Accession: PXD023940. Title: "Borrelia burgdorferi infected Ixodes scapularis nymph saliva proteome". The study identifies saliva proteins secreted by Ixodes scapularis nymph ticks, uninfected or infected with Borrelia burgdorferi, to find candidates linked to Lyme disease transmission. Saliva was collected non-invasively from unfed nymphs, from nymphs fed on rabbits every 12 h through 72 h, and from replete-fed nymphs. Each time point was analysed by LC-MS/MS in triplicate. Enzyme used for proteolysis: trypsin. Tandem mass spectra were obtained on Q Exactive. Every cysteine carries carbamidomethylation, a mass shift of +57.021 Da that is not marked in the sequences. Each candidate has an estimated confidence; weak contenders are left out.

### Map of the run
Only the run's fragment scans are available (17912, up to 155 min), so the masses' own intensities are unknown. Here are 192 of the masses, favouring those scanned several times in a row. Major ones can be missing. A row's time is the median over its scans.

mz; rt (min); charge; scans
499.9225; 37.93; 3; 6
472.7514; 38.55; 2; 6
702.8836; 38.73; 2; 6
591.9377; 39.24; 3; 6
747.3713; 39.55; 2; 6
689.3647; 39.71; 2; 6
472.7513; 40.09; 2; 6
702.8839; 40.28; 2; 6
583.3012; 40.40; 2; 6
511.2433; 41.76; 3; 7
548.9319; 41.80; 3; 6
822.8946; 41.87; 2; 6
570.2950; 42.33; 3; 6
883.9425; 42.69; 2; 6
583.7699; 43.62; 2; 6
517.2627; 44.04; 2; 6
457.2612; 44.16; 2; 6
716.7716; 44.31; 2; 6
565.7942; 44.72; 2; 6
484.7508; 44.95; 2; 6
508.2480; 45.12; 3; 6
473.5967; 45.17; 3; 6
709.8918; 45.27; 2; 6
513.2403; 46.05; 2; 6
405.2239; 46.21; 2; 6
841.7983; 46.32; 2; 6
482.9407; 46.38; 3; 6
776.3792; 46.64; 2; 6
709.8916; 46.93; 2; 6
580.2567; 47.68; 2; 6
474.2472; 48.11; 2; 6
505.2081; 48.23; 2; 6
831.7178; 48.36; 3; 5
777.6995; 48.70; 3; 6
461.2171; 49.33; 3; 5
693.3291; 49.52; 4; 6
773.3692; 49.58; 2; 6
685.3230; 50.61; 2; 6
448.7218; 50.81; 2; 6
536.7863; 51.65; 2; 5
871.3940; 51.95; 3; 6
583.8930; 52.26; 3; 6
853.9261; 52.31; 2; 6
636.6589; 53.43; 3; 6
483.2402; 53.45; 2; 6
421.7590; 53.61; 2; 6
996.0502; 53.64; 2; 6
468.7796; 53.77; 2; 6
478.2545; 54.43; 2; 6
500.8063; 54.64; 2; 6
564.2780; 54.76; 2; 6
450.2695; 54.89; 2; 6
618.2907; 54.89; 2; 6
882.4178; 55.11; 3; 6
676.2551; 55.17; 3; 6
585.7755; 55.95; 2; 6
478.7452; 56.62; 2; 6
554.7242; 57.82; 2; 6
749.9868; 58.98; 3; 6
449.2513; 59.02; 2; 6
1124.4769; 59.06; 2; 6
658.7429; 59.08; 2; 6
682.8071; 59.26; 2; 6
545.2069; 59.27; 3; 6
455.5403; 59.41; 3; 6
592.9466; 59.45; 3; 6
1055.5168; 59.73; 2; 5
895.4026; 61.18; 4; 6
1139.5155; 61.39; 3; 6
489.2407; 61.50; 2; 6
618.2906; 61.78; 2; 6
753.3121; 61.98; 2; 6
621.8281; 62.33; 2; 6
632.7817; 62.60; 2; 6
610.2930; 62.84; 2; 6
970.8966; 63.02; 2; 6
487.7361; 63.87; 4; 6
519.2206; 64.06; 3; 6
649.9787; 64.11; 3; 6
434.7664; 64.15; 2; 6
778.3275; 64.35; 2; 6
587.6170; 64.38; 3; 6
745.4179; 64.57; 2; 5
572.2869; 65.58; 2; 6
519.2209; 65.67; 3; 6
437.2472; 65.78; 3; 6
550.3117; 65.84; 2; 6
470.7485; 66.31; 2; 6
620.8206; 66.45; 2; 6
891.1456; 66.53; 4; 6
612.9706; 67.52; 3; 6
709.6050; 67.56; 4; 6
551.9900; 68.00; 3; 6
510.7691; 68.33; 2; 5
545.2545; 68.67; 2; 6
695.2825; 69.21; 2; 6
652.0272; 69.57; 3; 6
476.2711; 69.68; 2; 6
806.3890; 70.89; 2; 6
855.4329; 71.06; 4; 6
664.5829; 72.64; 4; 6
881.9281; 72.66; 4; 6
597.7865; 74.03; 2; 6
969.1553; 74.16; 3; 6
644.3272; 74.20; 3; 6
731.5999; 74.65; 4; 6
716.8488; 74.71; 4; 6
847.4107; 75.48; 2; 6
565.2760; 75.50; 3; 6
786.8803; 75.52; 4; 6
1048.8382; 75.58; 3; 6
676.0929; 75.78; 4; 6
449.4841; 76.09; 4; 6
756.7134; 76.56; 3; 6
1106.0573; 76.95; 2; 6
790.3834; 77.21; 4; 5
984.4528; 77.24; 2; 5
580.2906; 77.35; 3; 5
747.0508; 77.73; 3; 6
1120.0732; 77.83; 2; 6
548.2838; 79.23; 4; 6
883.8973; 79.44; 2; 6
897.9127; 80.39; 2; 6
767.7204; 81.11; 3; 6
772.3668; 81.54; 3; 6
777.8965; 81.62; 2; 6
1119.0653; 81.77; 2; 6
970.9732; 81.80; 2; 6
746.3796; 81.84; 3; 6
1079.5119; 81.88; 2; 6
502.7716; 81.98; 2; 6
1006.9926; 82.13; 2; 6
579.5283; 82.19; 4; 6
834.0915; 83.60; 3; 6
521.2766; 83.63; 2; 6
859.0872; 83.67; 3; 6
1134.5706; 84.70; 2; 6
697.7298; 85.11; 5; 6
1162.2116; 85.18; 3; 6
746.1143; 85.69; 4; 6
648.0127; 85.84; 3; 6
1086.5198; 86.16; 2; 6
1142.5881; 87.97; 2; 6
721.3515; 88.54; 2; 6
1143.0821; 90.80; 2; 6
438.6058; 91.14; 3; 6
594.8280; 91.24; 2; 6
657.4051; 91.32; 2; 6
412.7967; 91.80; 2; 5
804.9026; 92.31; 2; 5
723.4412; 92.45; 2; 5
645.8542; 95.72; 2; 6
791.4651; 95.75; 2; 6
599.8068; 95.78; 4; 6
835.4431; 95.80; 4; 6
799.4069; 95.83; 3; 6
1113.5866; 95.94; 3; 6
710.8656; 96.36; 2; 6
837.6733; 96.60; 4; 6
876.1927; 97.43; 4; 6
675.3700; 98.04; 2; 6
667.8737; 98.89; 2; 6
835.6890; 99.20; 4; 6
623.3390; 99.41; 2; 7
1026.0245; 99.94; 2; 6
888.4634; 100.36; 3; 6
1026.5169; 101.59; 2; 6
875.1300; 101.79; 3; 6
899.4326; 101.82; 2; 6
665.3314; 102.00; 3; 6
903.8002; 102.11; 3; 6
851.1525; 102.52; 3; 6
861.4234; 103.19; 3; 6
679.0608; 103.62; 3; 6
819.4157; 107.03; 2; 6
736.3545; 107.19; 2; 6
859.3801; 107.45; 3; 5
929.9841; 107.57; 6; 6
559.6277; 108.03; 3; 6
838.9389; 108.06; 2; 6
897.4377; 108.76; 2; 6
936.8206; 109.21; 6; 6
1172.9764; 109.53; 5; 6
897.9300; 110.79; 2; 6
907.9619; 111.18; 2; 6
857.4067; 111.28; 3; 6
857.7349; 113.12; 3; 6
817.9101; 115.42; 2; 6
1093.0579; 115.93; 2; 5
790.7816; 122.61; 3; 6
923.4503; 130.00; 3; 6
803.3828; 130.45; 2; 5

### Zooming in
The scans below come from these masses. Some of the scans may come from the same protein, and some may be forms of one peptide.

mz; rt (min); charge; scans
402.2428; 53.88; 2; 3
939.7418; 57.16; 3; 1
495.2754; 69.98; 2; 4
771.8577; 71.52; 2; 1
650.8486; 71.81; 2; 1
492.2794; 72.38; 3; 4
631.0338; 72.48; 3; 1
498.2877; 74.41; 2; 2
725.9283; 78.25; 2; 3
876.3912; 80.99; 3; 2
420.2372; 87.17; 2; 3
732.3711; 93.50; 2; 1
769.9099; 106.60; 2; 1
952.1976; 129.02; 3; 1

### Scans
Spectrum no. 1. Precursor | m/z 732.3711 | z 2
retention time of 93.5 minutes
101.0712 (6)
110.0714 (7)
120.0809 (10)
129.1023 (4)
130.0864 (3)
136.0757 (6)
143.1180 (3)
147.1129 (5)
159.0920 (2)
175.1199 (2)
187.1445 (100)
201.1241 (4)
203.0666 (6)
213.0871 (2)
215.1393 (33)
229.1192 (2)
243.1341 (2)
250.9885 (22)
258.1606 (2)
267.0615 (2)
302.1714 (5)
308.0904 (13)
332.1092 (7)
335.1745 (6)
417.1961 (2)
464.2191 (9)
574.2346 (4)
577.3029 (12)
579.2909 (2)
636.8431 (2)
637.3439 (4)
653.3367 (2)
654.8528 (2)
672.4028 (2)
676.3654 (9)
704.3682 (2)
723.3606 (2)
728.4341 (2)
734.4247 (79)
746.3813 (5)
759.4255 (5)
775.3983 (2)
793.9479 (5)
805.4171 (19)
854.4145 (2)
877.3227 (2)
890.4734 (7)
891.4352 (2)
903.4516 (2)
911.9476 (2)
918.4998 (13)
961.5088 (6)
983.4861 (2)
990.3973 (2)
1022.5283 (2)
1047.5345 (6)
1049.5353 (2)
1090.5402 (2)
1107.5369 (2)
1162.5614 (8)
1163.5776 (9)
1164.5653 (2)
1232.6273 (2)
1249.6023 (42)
Top candidate: TLSDELEVIEGMK
Estimated confidence: secure
Source protein: Heat shock protein 60 (8050439, B7PEV0)
Assignments:
- 129.1023: y1-18
- 130.0864: y1-17
- 147.1129: y1
- 187.1445: a2
- 201.1241: int(LS)
- 203.0666: int(SD)
- 215.1393: b2
- 229.1192: int(EV)
- 243.1341: int(EL)
- 302.1714: b3
- 332.1092: int(SDE)
- 335.1745: y3
- 417.1961: b4
- 464.2191: y4
- 577.3029: y5
- 676.3654: y6
- 723.3606: precursor-18^2+
- 805.4171: y7
- 918.4998: y8
- 1047.5345: y9
- 1162.5614: y10
- 1249.6023: y11

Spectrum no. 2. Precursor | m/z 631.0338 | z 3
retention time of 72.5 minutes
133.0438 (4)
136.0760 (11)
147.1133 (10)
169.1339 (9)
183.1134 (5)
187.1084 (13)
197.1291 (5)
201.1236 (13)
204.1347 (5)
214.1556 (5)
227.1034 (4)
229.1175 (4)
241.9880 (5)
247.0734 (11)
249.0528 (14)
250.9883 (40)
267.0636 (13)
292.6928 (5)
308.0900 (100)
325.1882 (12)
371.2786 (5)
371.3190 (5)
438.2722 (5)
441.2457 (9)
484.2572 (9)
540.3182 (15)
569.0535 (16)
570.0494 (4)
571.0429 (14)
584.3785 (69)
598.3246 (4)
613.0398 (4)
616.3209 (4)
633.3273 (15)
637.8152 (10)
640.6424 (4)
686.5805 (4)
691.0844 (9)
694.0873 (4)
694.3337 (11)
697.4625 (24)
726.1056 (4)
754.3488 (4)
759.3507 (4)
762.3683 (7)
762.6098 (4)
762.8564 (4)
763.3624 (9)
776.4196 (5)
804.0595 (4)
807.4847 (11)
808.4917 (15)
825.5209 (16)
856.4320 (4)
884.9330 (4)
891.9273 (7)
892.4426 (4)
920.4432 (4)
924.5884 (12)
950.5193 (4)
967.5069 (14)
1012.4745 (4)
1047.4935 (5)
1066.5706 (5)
Top candidate: SPQKVPVACVQIPVQIK
Estimated confidence: secure
Source protein: Putative ml domain protein (A0A4D5S511)
Assignments:
- 133.0438: C(cam) immonium
- 147.1133: y1
- 292.6928: y5^2+
- 325.1882: int(PVQ)
- 438.2722: int(VQIP)
- 441.2457: b4
- 484.2572: b9^2+
- 540.3182: b5
- 584.3785: y5
- 697.4625: y6
- 808.4917: y7-17
- 825.5209: y7
- 924.5884: y8
- 967.5069: b9
- 1066.5706: b10

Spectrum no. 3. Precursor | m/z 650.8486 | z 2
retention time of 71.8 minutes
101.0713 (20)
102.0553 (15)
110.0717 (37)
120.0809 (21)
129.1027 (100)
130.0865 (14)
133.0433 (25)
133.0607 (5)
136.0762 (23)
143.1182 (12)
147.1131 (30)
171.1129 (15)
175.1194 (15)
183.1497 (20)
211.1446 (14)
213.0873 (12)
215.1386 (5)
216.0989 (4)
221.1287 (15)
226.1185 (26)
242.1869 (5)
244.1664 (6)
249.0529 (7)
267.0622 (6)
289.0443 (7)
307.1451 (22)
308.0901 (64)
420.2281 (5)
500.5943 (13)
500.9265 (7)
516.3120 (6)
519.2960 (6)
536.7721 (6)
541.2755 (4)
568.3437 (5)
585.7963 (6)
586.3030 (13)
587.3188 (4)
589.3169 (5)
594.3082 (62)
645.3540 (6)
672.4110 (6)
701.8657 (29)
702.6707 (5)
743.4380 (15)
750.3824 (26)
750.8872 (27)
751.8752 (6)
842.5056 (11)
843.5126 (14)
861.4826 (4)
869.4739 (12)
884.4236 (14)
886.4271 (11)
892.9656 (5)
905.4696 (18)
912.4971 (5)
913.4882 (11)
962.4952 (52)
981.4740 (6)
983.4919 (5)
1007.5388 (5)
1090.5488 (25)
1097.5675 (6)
Top candidate: LPQGPYEEVLR
Estimated confidence: secure
Source protein: Putative muscle-specific protein 20 (A0A4D5RZD9)
Assignments:
- 101.0713: Q immonium
- 102.0553: E immonium
- 136.0762: Y immonium
- 175.1194: y1
- 183.1497: a2
- 211.1446: b2
- 516.3120: y4
- 536.7721: y9-18^2+
- 585.7963: y10-17^2+
- 594.3082: y10^2+
- 645.3540: y5
- 905.4696: y7
- 962.4952: y8
- 1090.5488: y9

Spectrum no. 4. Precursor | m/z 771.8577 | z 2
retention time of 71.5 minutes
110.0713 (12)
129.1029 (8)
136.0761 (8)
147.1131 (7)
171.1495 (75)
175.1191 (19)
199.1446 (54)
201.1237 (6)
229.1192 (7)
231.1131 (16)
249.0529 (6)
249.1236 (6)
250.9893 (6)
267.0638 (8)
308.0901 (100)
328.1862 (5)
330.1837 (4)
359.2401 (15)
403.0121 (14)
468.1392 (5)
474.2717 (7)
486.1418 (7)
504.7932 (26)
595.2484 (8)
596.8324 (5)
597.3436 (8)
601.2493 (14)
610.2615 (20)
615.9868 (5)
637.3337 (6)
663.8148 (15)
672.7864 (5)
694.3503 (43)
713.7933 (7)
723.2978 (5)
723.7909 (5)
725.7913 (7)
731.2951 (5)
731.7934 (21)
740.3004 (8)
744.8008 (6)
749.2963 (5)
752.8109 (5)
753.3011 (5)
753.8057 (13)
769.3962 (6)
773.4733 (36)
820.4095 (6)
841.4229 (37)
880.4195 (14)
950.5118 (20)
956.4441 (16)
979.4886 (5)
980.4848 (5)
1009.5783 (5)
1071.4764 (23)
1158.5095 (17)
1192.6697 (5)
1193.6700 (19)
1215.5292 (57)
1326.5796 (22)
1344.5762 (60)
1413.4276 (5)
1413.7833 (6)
Top candidate: VVEGSDDFGYDALR
Estimated confidence: secure
Source protein: Heat shock protein 60 (8050439, B7PEV0)
Assignments:
- 136.0761: Y immonium
- 171.1495: a2
- 175.1191: y1
- 199.1446: b2
- 201.1237: int(VE-28)
- 229.1192: int(VE)
- 328.1862: b3
- 359.2401: y3
- 474.2717: y4
- 637.3337: y5
- 672.7864: y12^2+
- 694.3503: y6
- 841.4229: y7
- 956.4441: y8
- 1071.4764: y9
- 1158.5095: y10
- 1215.5292: y11
- 1326.5796: y12-18
- 1344.5762: y12

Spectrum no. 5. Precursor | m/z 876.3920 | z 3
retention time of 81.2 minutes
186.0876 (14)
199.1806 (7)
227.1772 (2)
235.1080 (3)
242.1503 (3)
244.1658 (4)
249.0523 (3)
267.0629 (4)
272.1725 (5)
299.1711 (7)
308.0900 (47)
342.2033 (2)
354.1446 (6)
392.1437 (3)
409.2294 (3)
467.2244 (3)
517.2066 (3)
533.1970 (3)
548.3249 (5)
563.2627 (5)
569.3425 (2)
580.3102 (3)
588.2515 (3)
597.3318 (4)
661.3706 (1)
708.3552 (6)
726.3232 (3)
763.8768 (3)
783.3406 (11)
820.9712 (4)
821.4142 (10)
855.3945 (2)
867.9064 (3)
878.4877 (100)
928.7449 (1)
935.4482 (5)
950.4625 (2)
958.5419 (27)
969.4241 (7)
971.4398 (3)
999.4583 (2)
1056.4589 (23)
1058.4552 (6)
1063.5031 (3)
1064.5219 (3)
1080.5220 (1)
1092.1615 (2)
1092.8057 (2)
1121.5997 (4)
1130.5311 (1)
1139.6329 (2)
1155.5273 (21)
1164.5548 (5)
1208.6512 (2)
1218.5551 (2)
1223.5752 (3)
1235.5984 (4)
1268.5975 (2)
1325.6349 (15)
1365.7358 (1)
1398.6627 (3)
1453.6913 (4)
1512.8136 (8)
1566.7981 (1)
Top candidate: GDPGEQAQAYLGGCGSEEICPLYR
Estimated confidence: probable
Source protein: Putative ml domain protein (A0A4D5S511)
Assignments:
- 467.2244: y7-17^2+
- 548.3249: y4
- 708.3552: y5
- 783.3406: b8
- 950.4625: y7
- 1130.5311: b11
- 1223.5752: y10

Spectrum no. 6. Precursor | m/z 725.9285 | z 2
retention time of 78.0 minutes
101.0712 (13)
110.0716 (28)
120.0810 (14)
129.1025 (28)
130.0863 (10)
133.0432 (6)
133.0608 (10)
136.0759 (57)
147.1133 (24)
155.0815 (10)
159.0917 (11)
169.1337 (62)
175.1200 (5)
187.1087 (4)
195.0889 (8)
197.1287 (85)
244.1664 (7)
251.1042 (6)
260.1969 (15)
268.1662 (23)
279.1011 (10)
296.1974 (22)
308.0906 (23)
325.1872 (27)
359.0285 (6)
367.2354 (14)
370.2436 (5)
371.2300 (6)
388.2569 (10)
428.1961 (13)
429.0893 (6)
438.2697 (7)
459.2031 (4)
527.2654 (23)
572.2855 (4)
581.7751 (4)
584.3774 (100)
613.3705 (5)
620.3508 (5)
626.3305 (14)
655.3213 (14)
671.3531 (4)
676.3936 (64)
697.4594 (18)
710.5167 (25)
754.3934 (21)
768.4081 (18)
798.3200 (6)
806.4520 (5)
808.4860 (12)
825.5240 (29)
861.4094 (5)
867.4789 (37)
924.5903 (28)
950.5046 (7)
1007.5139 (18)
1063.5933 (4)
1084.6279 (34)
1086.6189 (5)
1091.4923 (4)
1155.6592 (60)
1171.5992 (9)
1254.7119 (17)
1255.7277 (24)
Compared with scan 2, this peptide measures about 440.24 Da lighter. Recurring here: scan 2's y1, y5, y6, y7 and y8. Shifted by that mass: that scan's b9 to 527.2654 (b5 here), b10 to 626.3305 (b6 here).
Top candidate: VPVACVQIPVQIK
Estimated confidence: secure
Source protein: Putative ml domain protein (A0A4D5S511)
Assignments:
- 101.0712: Q immonium
- 129.1025: y1-18
- 130.0863: y1-17
- 133.0432: C(cam) immonium
- 147.1133: y1
- 169.1337: a2
- 197.1287: b2
- 260.1969: y2
- 268.1662: int(PVA)
- 296.1974: b3
- 325.1872: int(PVQ)
- 367.2354: b4
- 370.2436: y3-18
- 371.2300: y3-17
- 388.2569: y3
- 428.1961: int(PVAC)
- 438.2697: int(VQIP)
- 459.2031: int(ACVQ)
- 527.2654: b5
- 584.3774: y5
- 626.3305: b6
- 655.3213: int(PVACVQ)
- 676.3936: y12^2+
- 697.4594: y6
- 754.3934: b7
- 825.5240: y7
- 867.4789: b8
- 924.5903: y8
- 1063.5933: b10
- 1084.6279: y9
- 1155.6592: y10

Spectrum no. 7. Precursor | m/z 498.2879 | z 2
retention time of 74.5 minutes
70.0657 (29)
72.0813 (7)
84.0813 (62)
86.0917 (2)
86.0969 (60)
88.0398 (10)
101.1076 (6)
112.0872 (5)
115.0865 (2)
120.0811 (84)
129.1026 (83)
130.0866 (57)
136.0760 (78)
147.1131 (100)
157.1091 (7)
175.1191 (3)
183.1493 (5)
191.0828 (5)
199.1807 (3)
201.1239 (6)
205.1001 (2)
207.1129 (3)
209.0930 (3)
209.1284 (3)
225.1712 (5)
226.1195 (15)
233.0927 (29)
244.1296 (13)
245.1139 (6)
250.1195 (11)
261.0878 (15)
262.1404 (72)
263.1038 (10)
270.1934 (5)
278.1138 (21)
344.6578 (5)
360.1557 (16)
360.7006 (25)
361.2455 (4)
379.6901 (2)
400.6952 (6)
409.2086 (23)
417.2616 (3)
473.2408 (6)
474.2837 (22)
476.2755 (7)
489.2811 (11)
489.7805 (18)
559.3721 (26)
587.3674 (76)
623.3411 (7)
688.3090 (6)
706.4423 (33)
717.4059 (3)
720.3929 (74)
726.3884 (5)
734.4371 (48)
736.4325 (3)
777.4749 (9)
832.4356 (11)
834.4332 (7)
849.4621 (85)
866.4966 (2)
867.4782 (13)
Top candidate: RIFGLFDK
Estimated confidence: secure
Source protein: Putative ml domain protein (A0A4D5S511)
Assignments:
- 84.0813: K-17 immonium
- 86.0969: L/I immonium
- 88.0398: D immonium
- 101.1076: K immonium
- 112.0872: R-17 immonium
- 120.0811: F immonium
- 129.1026: y1-18
- 130.0866: y1-17
- 147.1131: y1
- 244.1296: y2-18
- 245.1139: y2-17
- 262.1404: y2
- 263.1038: int(FD)
- 270.1934: b2
- 409.2086: y3
- 417.2616: b3
- 474.2837: b4
- 489.2811: precursor-18^2+
- 489.7805: precursor-17^2+
- 559.3721: a5
- 587.3674: b5
- 706.4423: a6
- 717.4059: b6-17
- 726.3884: y6
- 734.4371: b6
- 832.4356: b7-17
- 849.4621: b7

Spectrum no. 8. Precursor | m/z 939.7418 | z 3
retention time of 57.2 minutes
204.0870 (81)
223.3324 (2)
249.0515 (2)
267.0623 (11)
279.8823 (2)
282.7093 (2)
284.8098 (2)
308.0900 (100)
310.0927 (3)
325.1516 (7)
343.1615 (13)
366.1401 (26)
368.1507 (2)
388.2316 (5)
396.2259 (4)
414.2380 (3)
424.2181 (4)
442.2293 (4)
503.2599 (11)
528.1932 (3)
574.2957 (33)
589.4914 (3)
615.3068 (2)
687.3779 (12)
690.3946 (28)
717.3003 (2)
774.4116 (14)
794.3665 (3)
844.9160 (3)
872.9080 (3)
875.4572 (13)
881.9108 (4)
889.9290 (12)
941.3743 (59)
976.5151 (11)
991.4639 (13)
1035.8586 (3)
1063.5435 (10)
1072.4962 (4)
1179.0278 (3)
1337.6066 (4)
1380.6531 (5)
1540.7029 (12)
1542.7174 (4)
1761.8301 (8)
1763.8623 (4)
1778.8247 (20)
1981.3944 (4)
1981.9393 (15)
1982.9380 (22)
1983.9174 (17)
Top candidate: EVNVCNSTTSIADNVR plus an N-glycan near 1038 Da; its composition is open
Estimated confidence: probable
Source protein: Putative ml domain protein (A0A4D5S511)
Assignments:
- 204.0870: oxonium HexNAc
- 325.1516: b3-18
- 343.1615: b3
- 366.1401: oxonium HexHexNAc
- 388.2316: y3
- 414.2380: a4
- 424.2181: b4-18
- 442.2293: b4
- 503.2599: y4
- 528.1932: oxonium Hex2HexNAc
- 574.2957: y5
- 687.3779: y6
- 774.4116: y7
- 875.4572: y8
- 889.9290: Y0^2+
- 976.5151: y9
- 991.4639: Y1^2+
- 1063.5435: y10
- 1337.6066: y12
- 1778.8247: Y0
- 1981.9393: Y1
- 1982.9380: Y1 M+1

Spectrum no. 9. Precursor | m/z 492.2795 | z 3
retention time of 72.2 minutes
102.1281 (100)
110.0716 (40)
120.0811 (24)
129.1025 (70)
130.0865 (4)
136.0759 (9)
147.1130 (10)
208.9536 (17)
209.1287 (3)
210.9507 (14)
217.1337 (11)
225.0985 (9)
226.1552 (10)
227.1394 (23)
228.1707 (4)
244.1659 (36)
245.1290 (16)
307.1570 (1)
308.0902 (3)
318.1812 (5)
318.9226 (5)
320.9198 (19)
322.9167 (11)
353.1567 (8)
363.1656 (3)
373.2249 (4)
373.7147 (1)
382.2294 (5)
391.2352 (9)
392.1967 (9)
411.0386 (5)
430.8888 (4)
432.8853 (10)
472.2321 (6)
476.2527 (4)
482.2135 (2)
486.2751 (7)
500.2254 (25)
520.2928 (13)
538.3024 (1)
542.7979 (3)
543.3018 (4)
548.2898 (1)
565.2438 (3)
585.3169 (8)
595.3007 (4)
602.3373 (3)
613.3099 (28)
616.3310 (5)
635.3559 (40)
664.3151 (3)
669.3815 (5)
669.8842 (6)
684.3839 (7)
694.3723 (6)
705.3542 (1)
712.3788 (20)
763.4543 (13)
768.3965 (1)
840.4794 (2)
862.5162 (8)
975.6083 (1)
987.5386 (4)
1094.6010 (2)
Top candidate: HSGAFLVKPFFPK
Estimated confidence: secure
Source protein: Putative ml domain protein (A0A4D5S511)
Assignments:
- 110.0716: H immonium
- 120.0811: F immonium
- 129.1025: y1-18
- 130.0865: y1-17
- 147.1130: y1
- 217.1337: int(PF-28)
- 225.0985: b2
- 226.1552: y2-18
- 227.1394: y2-17
- 228.1707: int(VK)
- 244.1659: y2
- 245.1290: int(PF)
- 307.1570: b6^2+
- 318.1812: y5^2+
- 353.1567: b4
- 363.1656: int(SGAF)
- 373.2249: y3-18
- 373.7147: y6-17^2+
- 382.2294: y6^2+
- 391.2352: y3
- 392.1967: int(PFF)
- 472.2321: a5
- 482.2135: b5-18
- 486.2751: precursor-18^3+
- 500.2254: b5
- 520.2928: y4-18
- 538.3024: y4
- 542.7979: b10^2+
- 543.3018: b10^2+ M+1
- 585.3169: a6
- 595.3007: b6-18
- 613.3099: b6
- 616.3310: b11^2+
- 635.3559: y5
- 669.3815: y12^2+
- 669.8842: y12^2+ M+1
- 684.3839: a7
- 694.3723: b7-18
- 712.3788: b7
- 763.4543: y6
- 840.4794: b8
- 862.5162: y7
- 975.6083: y8

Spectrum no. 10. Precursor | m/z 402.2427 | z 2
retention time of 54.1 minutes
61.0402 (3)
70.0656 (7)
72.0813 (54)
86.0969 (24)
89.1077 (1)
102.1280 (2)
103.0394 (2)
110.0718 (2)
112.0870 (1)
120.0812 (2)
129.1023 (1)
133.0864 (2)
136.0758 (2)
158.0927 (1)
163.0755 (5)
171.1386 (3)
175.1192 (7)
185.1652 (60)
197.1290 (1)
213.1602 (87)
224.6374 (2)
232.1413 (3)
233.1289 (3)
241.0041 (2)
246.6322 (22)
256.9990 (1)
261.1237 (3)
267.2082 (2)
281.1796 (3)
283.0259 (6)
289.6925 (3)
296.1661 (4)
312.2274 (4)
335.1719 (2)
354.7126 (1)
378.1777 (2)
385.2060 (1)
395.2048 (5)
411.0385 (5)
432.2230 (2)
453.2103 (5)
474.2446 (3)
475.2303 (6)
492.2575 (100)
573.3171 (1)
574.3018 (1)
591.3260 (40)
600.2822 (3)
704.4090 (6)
Top candidate: VLVPYGR
Estimated confidence: secure
Source protein: Putative ml domain protein (A0A4D5S511)
Assignments:
- 70.0656: P immonium
- 72.0813: V immonium
- 86.0969: L/I immonium
- 112.0870: R-17 immonium
- 136.0758: Y immonium
- 158.0927: y1-17
- 175.1192: y1
- 185.1652: a2
- 197.1290: int(VP)
- 213.1602: b2
- 232.1413: y2
- 233.1289: int(PY-28)
- 246.6322: y4^2+
- 261.1237: int(PY)
- 296.1661: y5^2+
- 312.2274: b3
- 378.1777: y3-17
- 395.2048: y3
- 474.2446: y4-18
- 475.2303: y4-17
- 492.2575: y4
- 574.3018: y5-17
- 591.3260: y5
- 704.4090: y6

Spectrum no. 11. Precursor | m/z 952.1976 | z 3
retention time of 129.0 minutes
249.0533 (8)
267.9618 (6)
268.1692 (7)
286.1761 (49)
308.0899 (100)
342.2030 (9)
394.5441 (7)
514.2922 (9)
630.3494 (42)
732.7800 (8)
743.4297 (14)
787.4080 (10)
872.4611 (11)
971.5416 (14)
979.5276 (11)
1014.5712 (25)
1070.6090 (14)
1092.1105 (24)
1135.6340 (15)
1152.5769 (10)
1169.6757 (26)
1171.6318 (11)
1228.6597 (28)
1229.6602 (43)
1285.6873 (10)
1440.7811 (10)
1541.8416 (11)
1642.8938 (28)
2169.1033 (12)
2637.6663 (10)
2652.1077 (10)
Top candidate: TALLDASGVASLLTTAEAVVVELPKEEK
Estimated confidence: secure
Source protein: Heat shock protein 60 (8050439, B7PEV0)
Assignments:
- 268.1692: b3-18
- 286.1761: b3
- 342.2030: int(LLD)
- 514.2922: b5
- 630.3494: y5
- 743.4297: y6
- 971.5416: y8
- 1070.6090: y9
- 1092.1105: y21^2+
- 1135.6340: y22^2+
- 1169.6757: y10
- 1228.6597: y24^2+
- 1440.7811: y13
- 1541.8416: y14
- 1642.8938: y15

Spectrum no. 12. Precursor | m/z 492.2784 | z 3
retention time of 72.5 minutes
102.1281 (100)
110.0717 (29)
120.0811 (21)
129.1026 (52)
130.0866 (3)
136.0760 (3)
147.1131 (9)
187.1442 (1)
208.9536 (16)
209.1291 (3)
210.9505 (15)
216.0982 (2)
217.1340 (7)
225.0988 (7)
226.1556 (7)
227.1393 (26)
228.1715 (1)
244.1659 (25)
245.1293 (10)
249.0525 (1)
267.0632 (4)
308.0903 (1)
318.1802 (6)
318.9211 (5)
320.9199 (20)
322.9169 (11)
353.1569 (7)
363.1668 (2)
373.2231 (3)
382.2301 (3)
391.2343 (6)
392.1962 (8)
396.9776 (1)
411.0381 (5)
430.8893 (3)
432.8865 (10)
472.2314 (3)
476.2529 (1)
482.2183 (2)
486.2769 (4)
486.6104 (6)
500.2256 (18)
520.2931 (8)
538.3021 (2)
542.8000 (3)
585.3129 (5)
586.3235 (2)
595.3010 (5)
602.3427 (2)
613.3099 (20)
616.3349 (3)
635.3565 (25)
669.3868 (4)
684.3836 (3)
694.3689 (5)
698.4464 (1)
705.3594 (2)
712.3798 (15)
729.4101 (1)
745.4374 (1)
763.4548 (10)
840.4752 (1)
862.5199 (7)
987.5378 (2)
Same precursor as scan 9 and at about the same time. The peaks in common include that scan's y3, y4, y5, y5^2+, y6, y6^2+, y7 and y12^2+.
Top candidate: HSGAFLVKPFFPK
Estimated confidence: secure
Source protein: Putative ml domain protein (A0A4D5S511)
Assignments:
- 110.0717: H immonium
- 120.0811: F immonium
- 129.1026: y1-18
- 130.0866: y1-17
- 147.1131: y1
- 216.0982: int(SGA)
- 217.1340: int(PF-28)
- 225.0988: b2
- 226.1556: y2-18
- 227.1393: y2-17
- 228.1715: int(VK)
- 244.1659: y2
- 245.1293: int(PF)
- 318.1802: y5^2+
- 353.1569: b4
- 363.1668: int(SGAF)
- 373.2231: y3-18
- 382.2301: y6^2+
- 391.2343: y3
- 392.1962: int(PFF)
- 472.2314: a5
- 482.2183: b5-18
- 486.2769: precursor-18^3+
- 486.6104: precursor-18^3+ M+1
- 500.2256: b5
- 520.2931: y4-18
- 538.3021: y4
- 542.8000: b10^2+
- 585.3129: a6
- 595.3010: b6-18
- 613.3099: b6
- 616.3349: b11^2+
- 635.3565: y5
- 669.3868: y12^2+
- 684.3836: a7
- 694.3689: b7-18
- 712.3798: b7
- 763.4548: y6
- 840.4752: b8
- 862.5199: y7

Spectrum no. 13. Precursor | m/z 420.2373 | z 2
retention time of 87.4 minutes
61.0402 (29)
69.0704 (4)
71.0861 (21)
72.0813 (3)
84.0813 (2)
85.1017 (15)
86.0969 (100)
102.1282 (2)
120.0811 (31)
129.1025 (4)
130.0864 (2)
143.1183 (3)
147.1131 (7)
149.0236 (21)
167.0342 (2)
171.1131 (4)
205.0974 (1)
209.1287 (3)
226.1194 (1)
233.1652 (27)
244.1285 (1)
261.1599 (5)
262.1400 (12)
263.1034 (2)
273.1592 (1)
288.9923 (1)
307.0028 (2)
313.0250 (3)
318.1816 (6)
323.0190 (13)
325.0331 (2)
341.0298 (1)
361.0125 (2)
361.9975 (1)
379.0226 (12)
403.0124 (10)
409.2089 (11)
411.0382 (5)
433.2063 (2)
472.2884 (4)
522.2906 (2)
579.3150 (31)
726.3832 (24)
Against scan 7, the neutral mass is about 156.10 Da lighter. Shared peaks include that scan's y1, y2, y3 and y6. Moved by the same mass: scan 7's b3 to 261.1599 (b2 here), b4 to 318.1816 (b3 here).
Top candidate: IFGLFDK
Estimated confidence: secure
Source protein: Putative ml domain protein (A0A4D5S511)
Assignments:
- 84.0813: K-17 immonium
- 86.0969: L/I immonium
- 120.0811: F immonium
- 129.1025: y1-18
- 130.0864: y1-17
- 143.1183: int(GL-28)
- 147.1131: y1
- 171.1131: int(GL)
- 205.0974: int(FG)
- 233.1652: a2
- 244.1285: y2-18
- 261.1599: b2
- 262.1400: y2
- 263.1034: int(FD)
- 318.1816: b3
- 409.2089: y3
- 433.2063: int(GLFD)
- 522.2906: y4
- 579.3150: y5
- 726.3832: y6

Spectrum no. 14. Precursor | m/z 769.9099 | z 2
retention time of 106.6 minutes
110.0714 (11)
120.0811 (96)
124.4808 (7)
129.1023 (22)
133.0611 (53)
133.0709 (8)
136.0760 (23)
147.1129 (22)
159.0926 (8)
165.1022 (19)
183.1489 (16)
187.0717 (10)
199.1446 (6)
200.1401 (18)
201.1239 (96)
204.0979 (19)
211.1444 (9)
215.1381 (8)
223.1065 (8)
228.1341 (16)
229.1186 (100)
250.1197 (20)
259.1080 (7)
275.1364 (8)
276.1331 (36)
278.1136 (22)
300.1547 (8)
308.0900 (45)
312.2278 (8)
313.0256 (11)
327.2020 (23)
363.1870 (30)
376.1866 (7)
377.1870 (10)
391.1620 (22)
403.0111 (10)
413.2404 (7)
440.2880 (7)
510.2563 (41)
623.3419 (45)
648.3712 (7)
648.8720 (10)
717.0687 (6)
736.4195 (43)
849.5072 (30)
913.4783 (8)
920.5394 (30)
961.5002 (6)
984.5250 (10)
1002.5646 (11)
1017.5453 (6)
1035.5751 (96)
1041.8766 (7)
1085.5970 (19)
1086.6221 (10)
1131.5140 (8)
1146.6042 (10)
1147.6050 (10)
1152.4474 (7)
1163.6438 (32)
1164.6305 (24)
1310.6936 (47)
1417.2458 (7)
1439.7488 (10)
Top candidate: VEFQDALLLFSEK
Estimated confidence: secure
Source protein: Heat shock protein 60 (8050439, B7PEV0)
Assignments:
- 120.0811: F immonium
- 129.1023: y1-18
- 147.1129: y1
- 187.0717: int(DA)
- 201.1239: a2
- 229.1186: b2
- 276.1331: int(FQ)
- 300.1547: int(DAL)
- 363.1870: y3
- 376.1866: b3
- 391.1620: int(FQD)
- 413.2404: int(DALL)
- 510.2563: y4
- 623.3419: y5
- 736.4195: y6
- 849.5072: y7
- 920.5394: y8
- 1035.5751: y9
- 1146.6042: y10-17
- 1147.6050: y10-17 M+1
- 1163.6438: y10
- 1310.6936: y11
- 1439.7488: y12

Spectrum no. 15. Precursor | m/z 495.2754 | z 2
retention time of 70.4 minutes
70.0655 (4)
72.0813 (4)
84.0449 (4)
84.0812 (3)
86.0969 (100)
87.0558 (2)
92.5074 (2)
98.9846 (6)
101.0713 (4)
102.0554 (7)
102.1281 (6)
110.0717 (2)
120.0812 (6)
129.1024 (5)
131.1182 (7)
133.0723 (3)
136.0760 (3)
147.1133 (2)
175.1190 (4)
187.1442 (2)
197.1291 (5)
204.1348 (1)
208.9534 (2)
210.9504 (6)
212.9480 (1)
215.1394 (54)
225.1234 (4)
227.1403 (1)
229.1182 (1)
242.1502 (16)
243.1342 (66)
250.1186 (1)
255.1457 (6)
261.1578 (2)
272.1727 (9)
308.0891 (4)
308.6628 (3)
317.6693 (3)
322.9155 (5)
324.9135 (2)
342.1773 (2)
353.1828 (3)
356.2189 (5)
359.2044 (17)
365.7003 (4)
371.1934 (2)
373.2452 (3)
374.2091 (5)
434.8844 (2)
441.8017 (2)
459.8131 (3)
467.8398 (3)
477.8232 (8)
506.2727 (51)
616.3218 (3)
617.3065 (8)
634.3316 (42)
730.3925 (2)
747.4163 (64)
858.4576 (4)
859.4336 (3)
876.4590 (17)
Top candidate: LELQFSPR
Estimated confidence: secure
Source protein: Putative ml domain protein (A0A4D5S511)
Assignments:
- 70.0655: P immonium
- 84.0449: E-18 immonium
- 86.0969: L/I immonium
- 101.0713: Q immonium
- 102.0554: E immonium
- 120.0812: F immonium
- 175.1190: y1
- 215.1394: a2
- 225.1234: b2-18
- 242.1502: int(LQ)
- 243.1342: b2
- 255.1457: y2-17
- 272.1727: y2
- 308.6628: y5-18^2+
- 317.6693: y5^2+
- 342.1773: y3-17
- 353.1828: int(ELQ-18)
- 356.2189: b3
- 359.2044: y3
- 365.7003: y6-17^2+
- 371.1934: int(ELQ)
- 374.2091: y6^2+
- 506.2727: y4
- 616.3218: y5-18
- 617.3065: y5-17
- 634.3316: y5
- 730.3925: y6-17
- 747.4163: y6
- 859.4336: y7-17
- 876.4590: y7

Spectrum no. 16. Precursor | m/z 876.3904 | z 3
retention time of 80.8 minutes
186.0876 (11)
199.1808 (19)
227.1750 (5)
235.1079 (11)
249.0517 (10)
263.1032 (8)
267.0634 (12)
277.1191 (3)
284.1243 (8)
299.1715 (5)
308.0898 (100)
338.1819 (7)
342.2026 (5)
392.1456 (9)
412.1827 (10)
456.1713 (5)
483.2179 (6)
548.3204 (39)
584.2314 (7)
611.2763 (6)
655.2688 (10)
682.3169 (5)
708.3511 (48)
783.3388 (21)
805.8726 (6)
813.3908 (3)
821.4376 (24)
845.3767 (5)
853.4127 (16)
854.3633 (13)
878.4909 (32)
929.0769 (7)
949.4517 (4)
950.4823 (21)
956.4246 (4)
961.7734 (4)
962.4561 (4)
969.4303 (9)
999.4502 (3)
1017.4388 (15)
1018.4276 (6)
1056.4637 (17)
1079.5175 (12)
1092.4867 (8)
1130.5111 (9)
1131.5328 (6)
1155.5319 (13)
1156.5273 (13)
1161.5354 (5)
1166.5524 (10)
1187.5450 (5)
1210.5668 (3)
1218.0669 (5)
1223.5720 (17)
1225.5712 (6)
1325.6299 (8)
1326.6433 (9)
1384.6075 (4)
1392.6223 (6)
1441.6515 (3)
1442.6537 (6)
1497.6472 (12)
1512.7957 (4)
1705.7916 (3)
The same precursor as scan 5 and at about the same time. Recurring here: scan 5's b11, y4, y5, y7 and y10.
Top candidate: GDPGEQAQAYLGGCGSEEICPLYR
Estimated confidence: secure
Source protein: Putative ml domain protein (A0A4D5S511)
Assignments:
- 284.1243: int(PGE)
- 338.1819: y2
- 412.1827: int(PGEQ)
- 456.1713: b5
- 483.2179: int(PGEQA)
- 548.3204: y4
- 584.2314: b6
- 611.2763: int(PGEQAQ)
- 655.2688: b7
- 708.3511: y5
- 805.8726: y14^2+
- 821.4376: y6
- 854.3633: b9
- 950.4823: y7
- 1017.4388: b10
- 1079.5175: y8
- 1130.5111: b11
- 1166.5524: y9
- 1187.5450: b12
- 1223.5720: y10
- 1497.6472: y13

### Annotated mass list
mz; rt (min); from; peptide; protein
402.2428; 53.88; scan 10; VLVPYGR; Putative ml domain protein (A0A4D5S511)
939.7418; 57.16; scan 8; EVNVCNSTTSIADNVR, glycosylated (about 1038 Da of glycan, composition uncertain); Putative ml domain protein (A0A4D5S511)
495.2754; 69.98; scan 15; LELQFSPR; Putative ml domain protein (A0A4D5S511)
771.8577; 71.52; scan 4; VVEGSDDFGYDALR; Heat shock protein 60 (B7PEV0)
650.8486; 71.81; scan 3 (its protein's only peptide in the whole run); LPQGPYEEVLR; Putative muscle-specific protein 20 (A0A4D5RZD9) (rests on one peptide)
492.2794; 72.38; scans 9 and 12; HSGAFLVKPFFPK; Putative ml domain protein (A0A4D5S511)
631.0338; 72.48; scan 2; SPQKVPVACVQIPVQIK; Putative ml domain protein (A0A4D5S511)
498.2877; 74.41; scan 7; RIFGLFDK; Putative ml domain protein (A0A4D5S511)
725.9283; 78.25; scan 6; VPVACVQIPVQIK; Putative ml domain protein (A0A4D5S511)
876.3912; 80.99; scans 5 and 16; GDPGEQAQAYLGGCGSEEICPLYR; Putative ml domain protein (A0A4D5S511)
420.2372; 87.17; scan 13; IFGLFDK; Putative ml domain protein (A0A4D5S511)
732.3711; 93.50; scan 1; TLSDELEVIEGMK; Heat shock protein 60 (B7PEV0)
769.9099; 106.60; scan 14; VEFQDALLLFSEK; Heat shock protein 60 (B7PEV0)
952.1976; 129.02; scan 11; TALLDASGVASLLTTAEAVVVELPKEEK; Heat shock protein 60 (B7PEV0)

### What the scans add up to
- Scans 1, 4, 11 and 14: 4 peptides of Heat shock protein 60 (8050439, B7PEV0). These scans cover residues 204-216, 235-247, 492-505 and 525-552 of its 572 residues.
- Scans 2, 5, 6, 7, 8, 9, 10, 12, 13, 15 and 16: 9 peptides of Putative ml domain protein (A0A4D5S511). These scans cover residues 48-71, 77-84, 93-123, 139-151 and 164-180 of its 185 residues.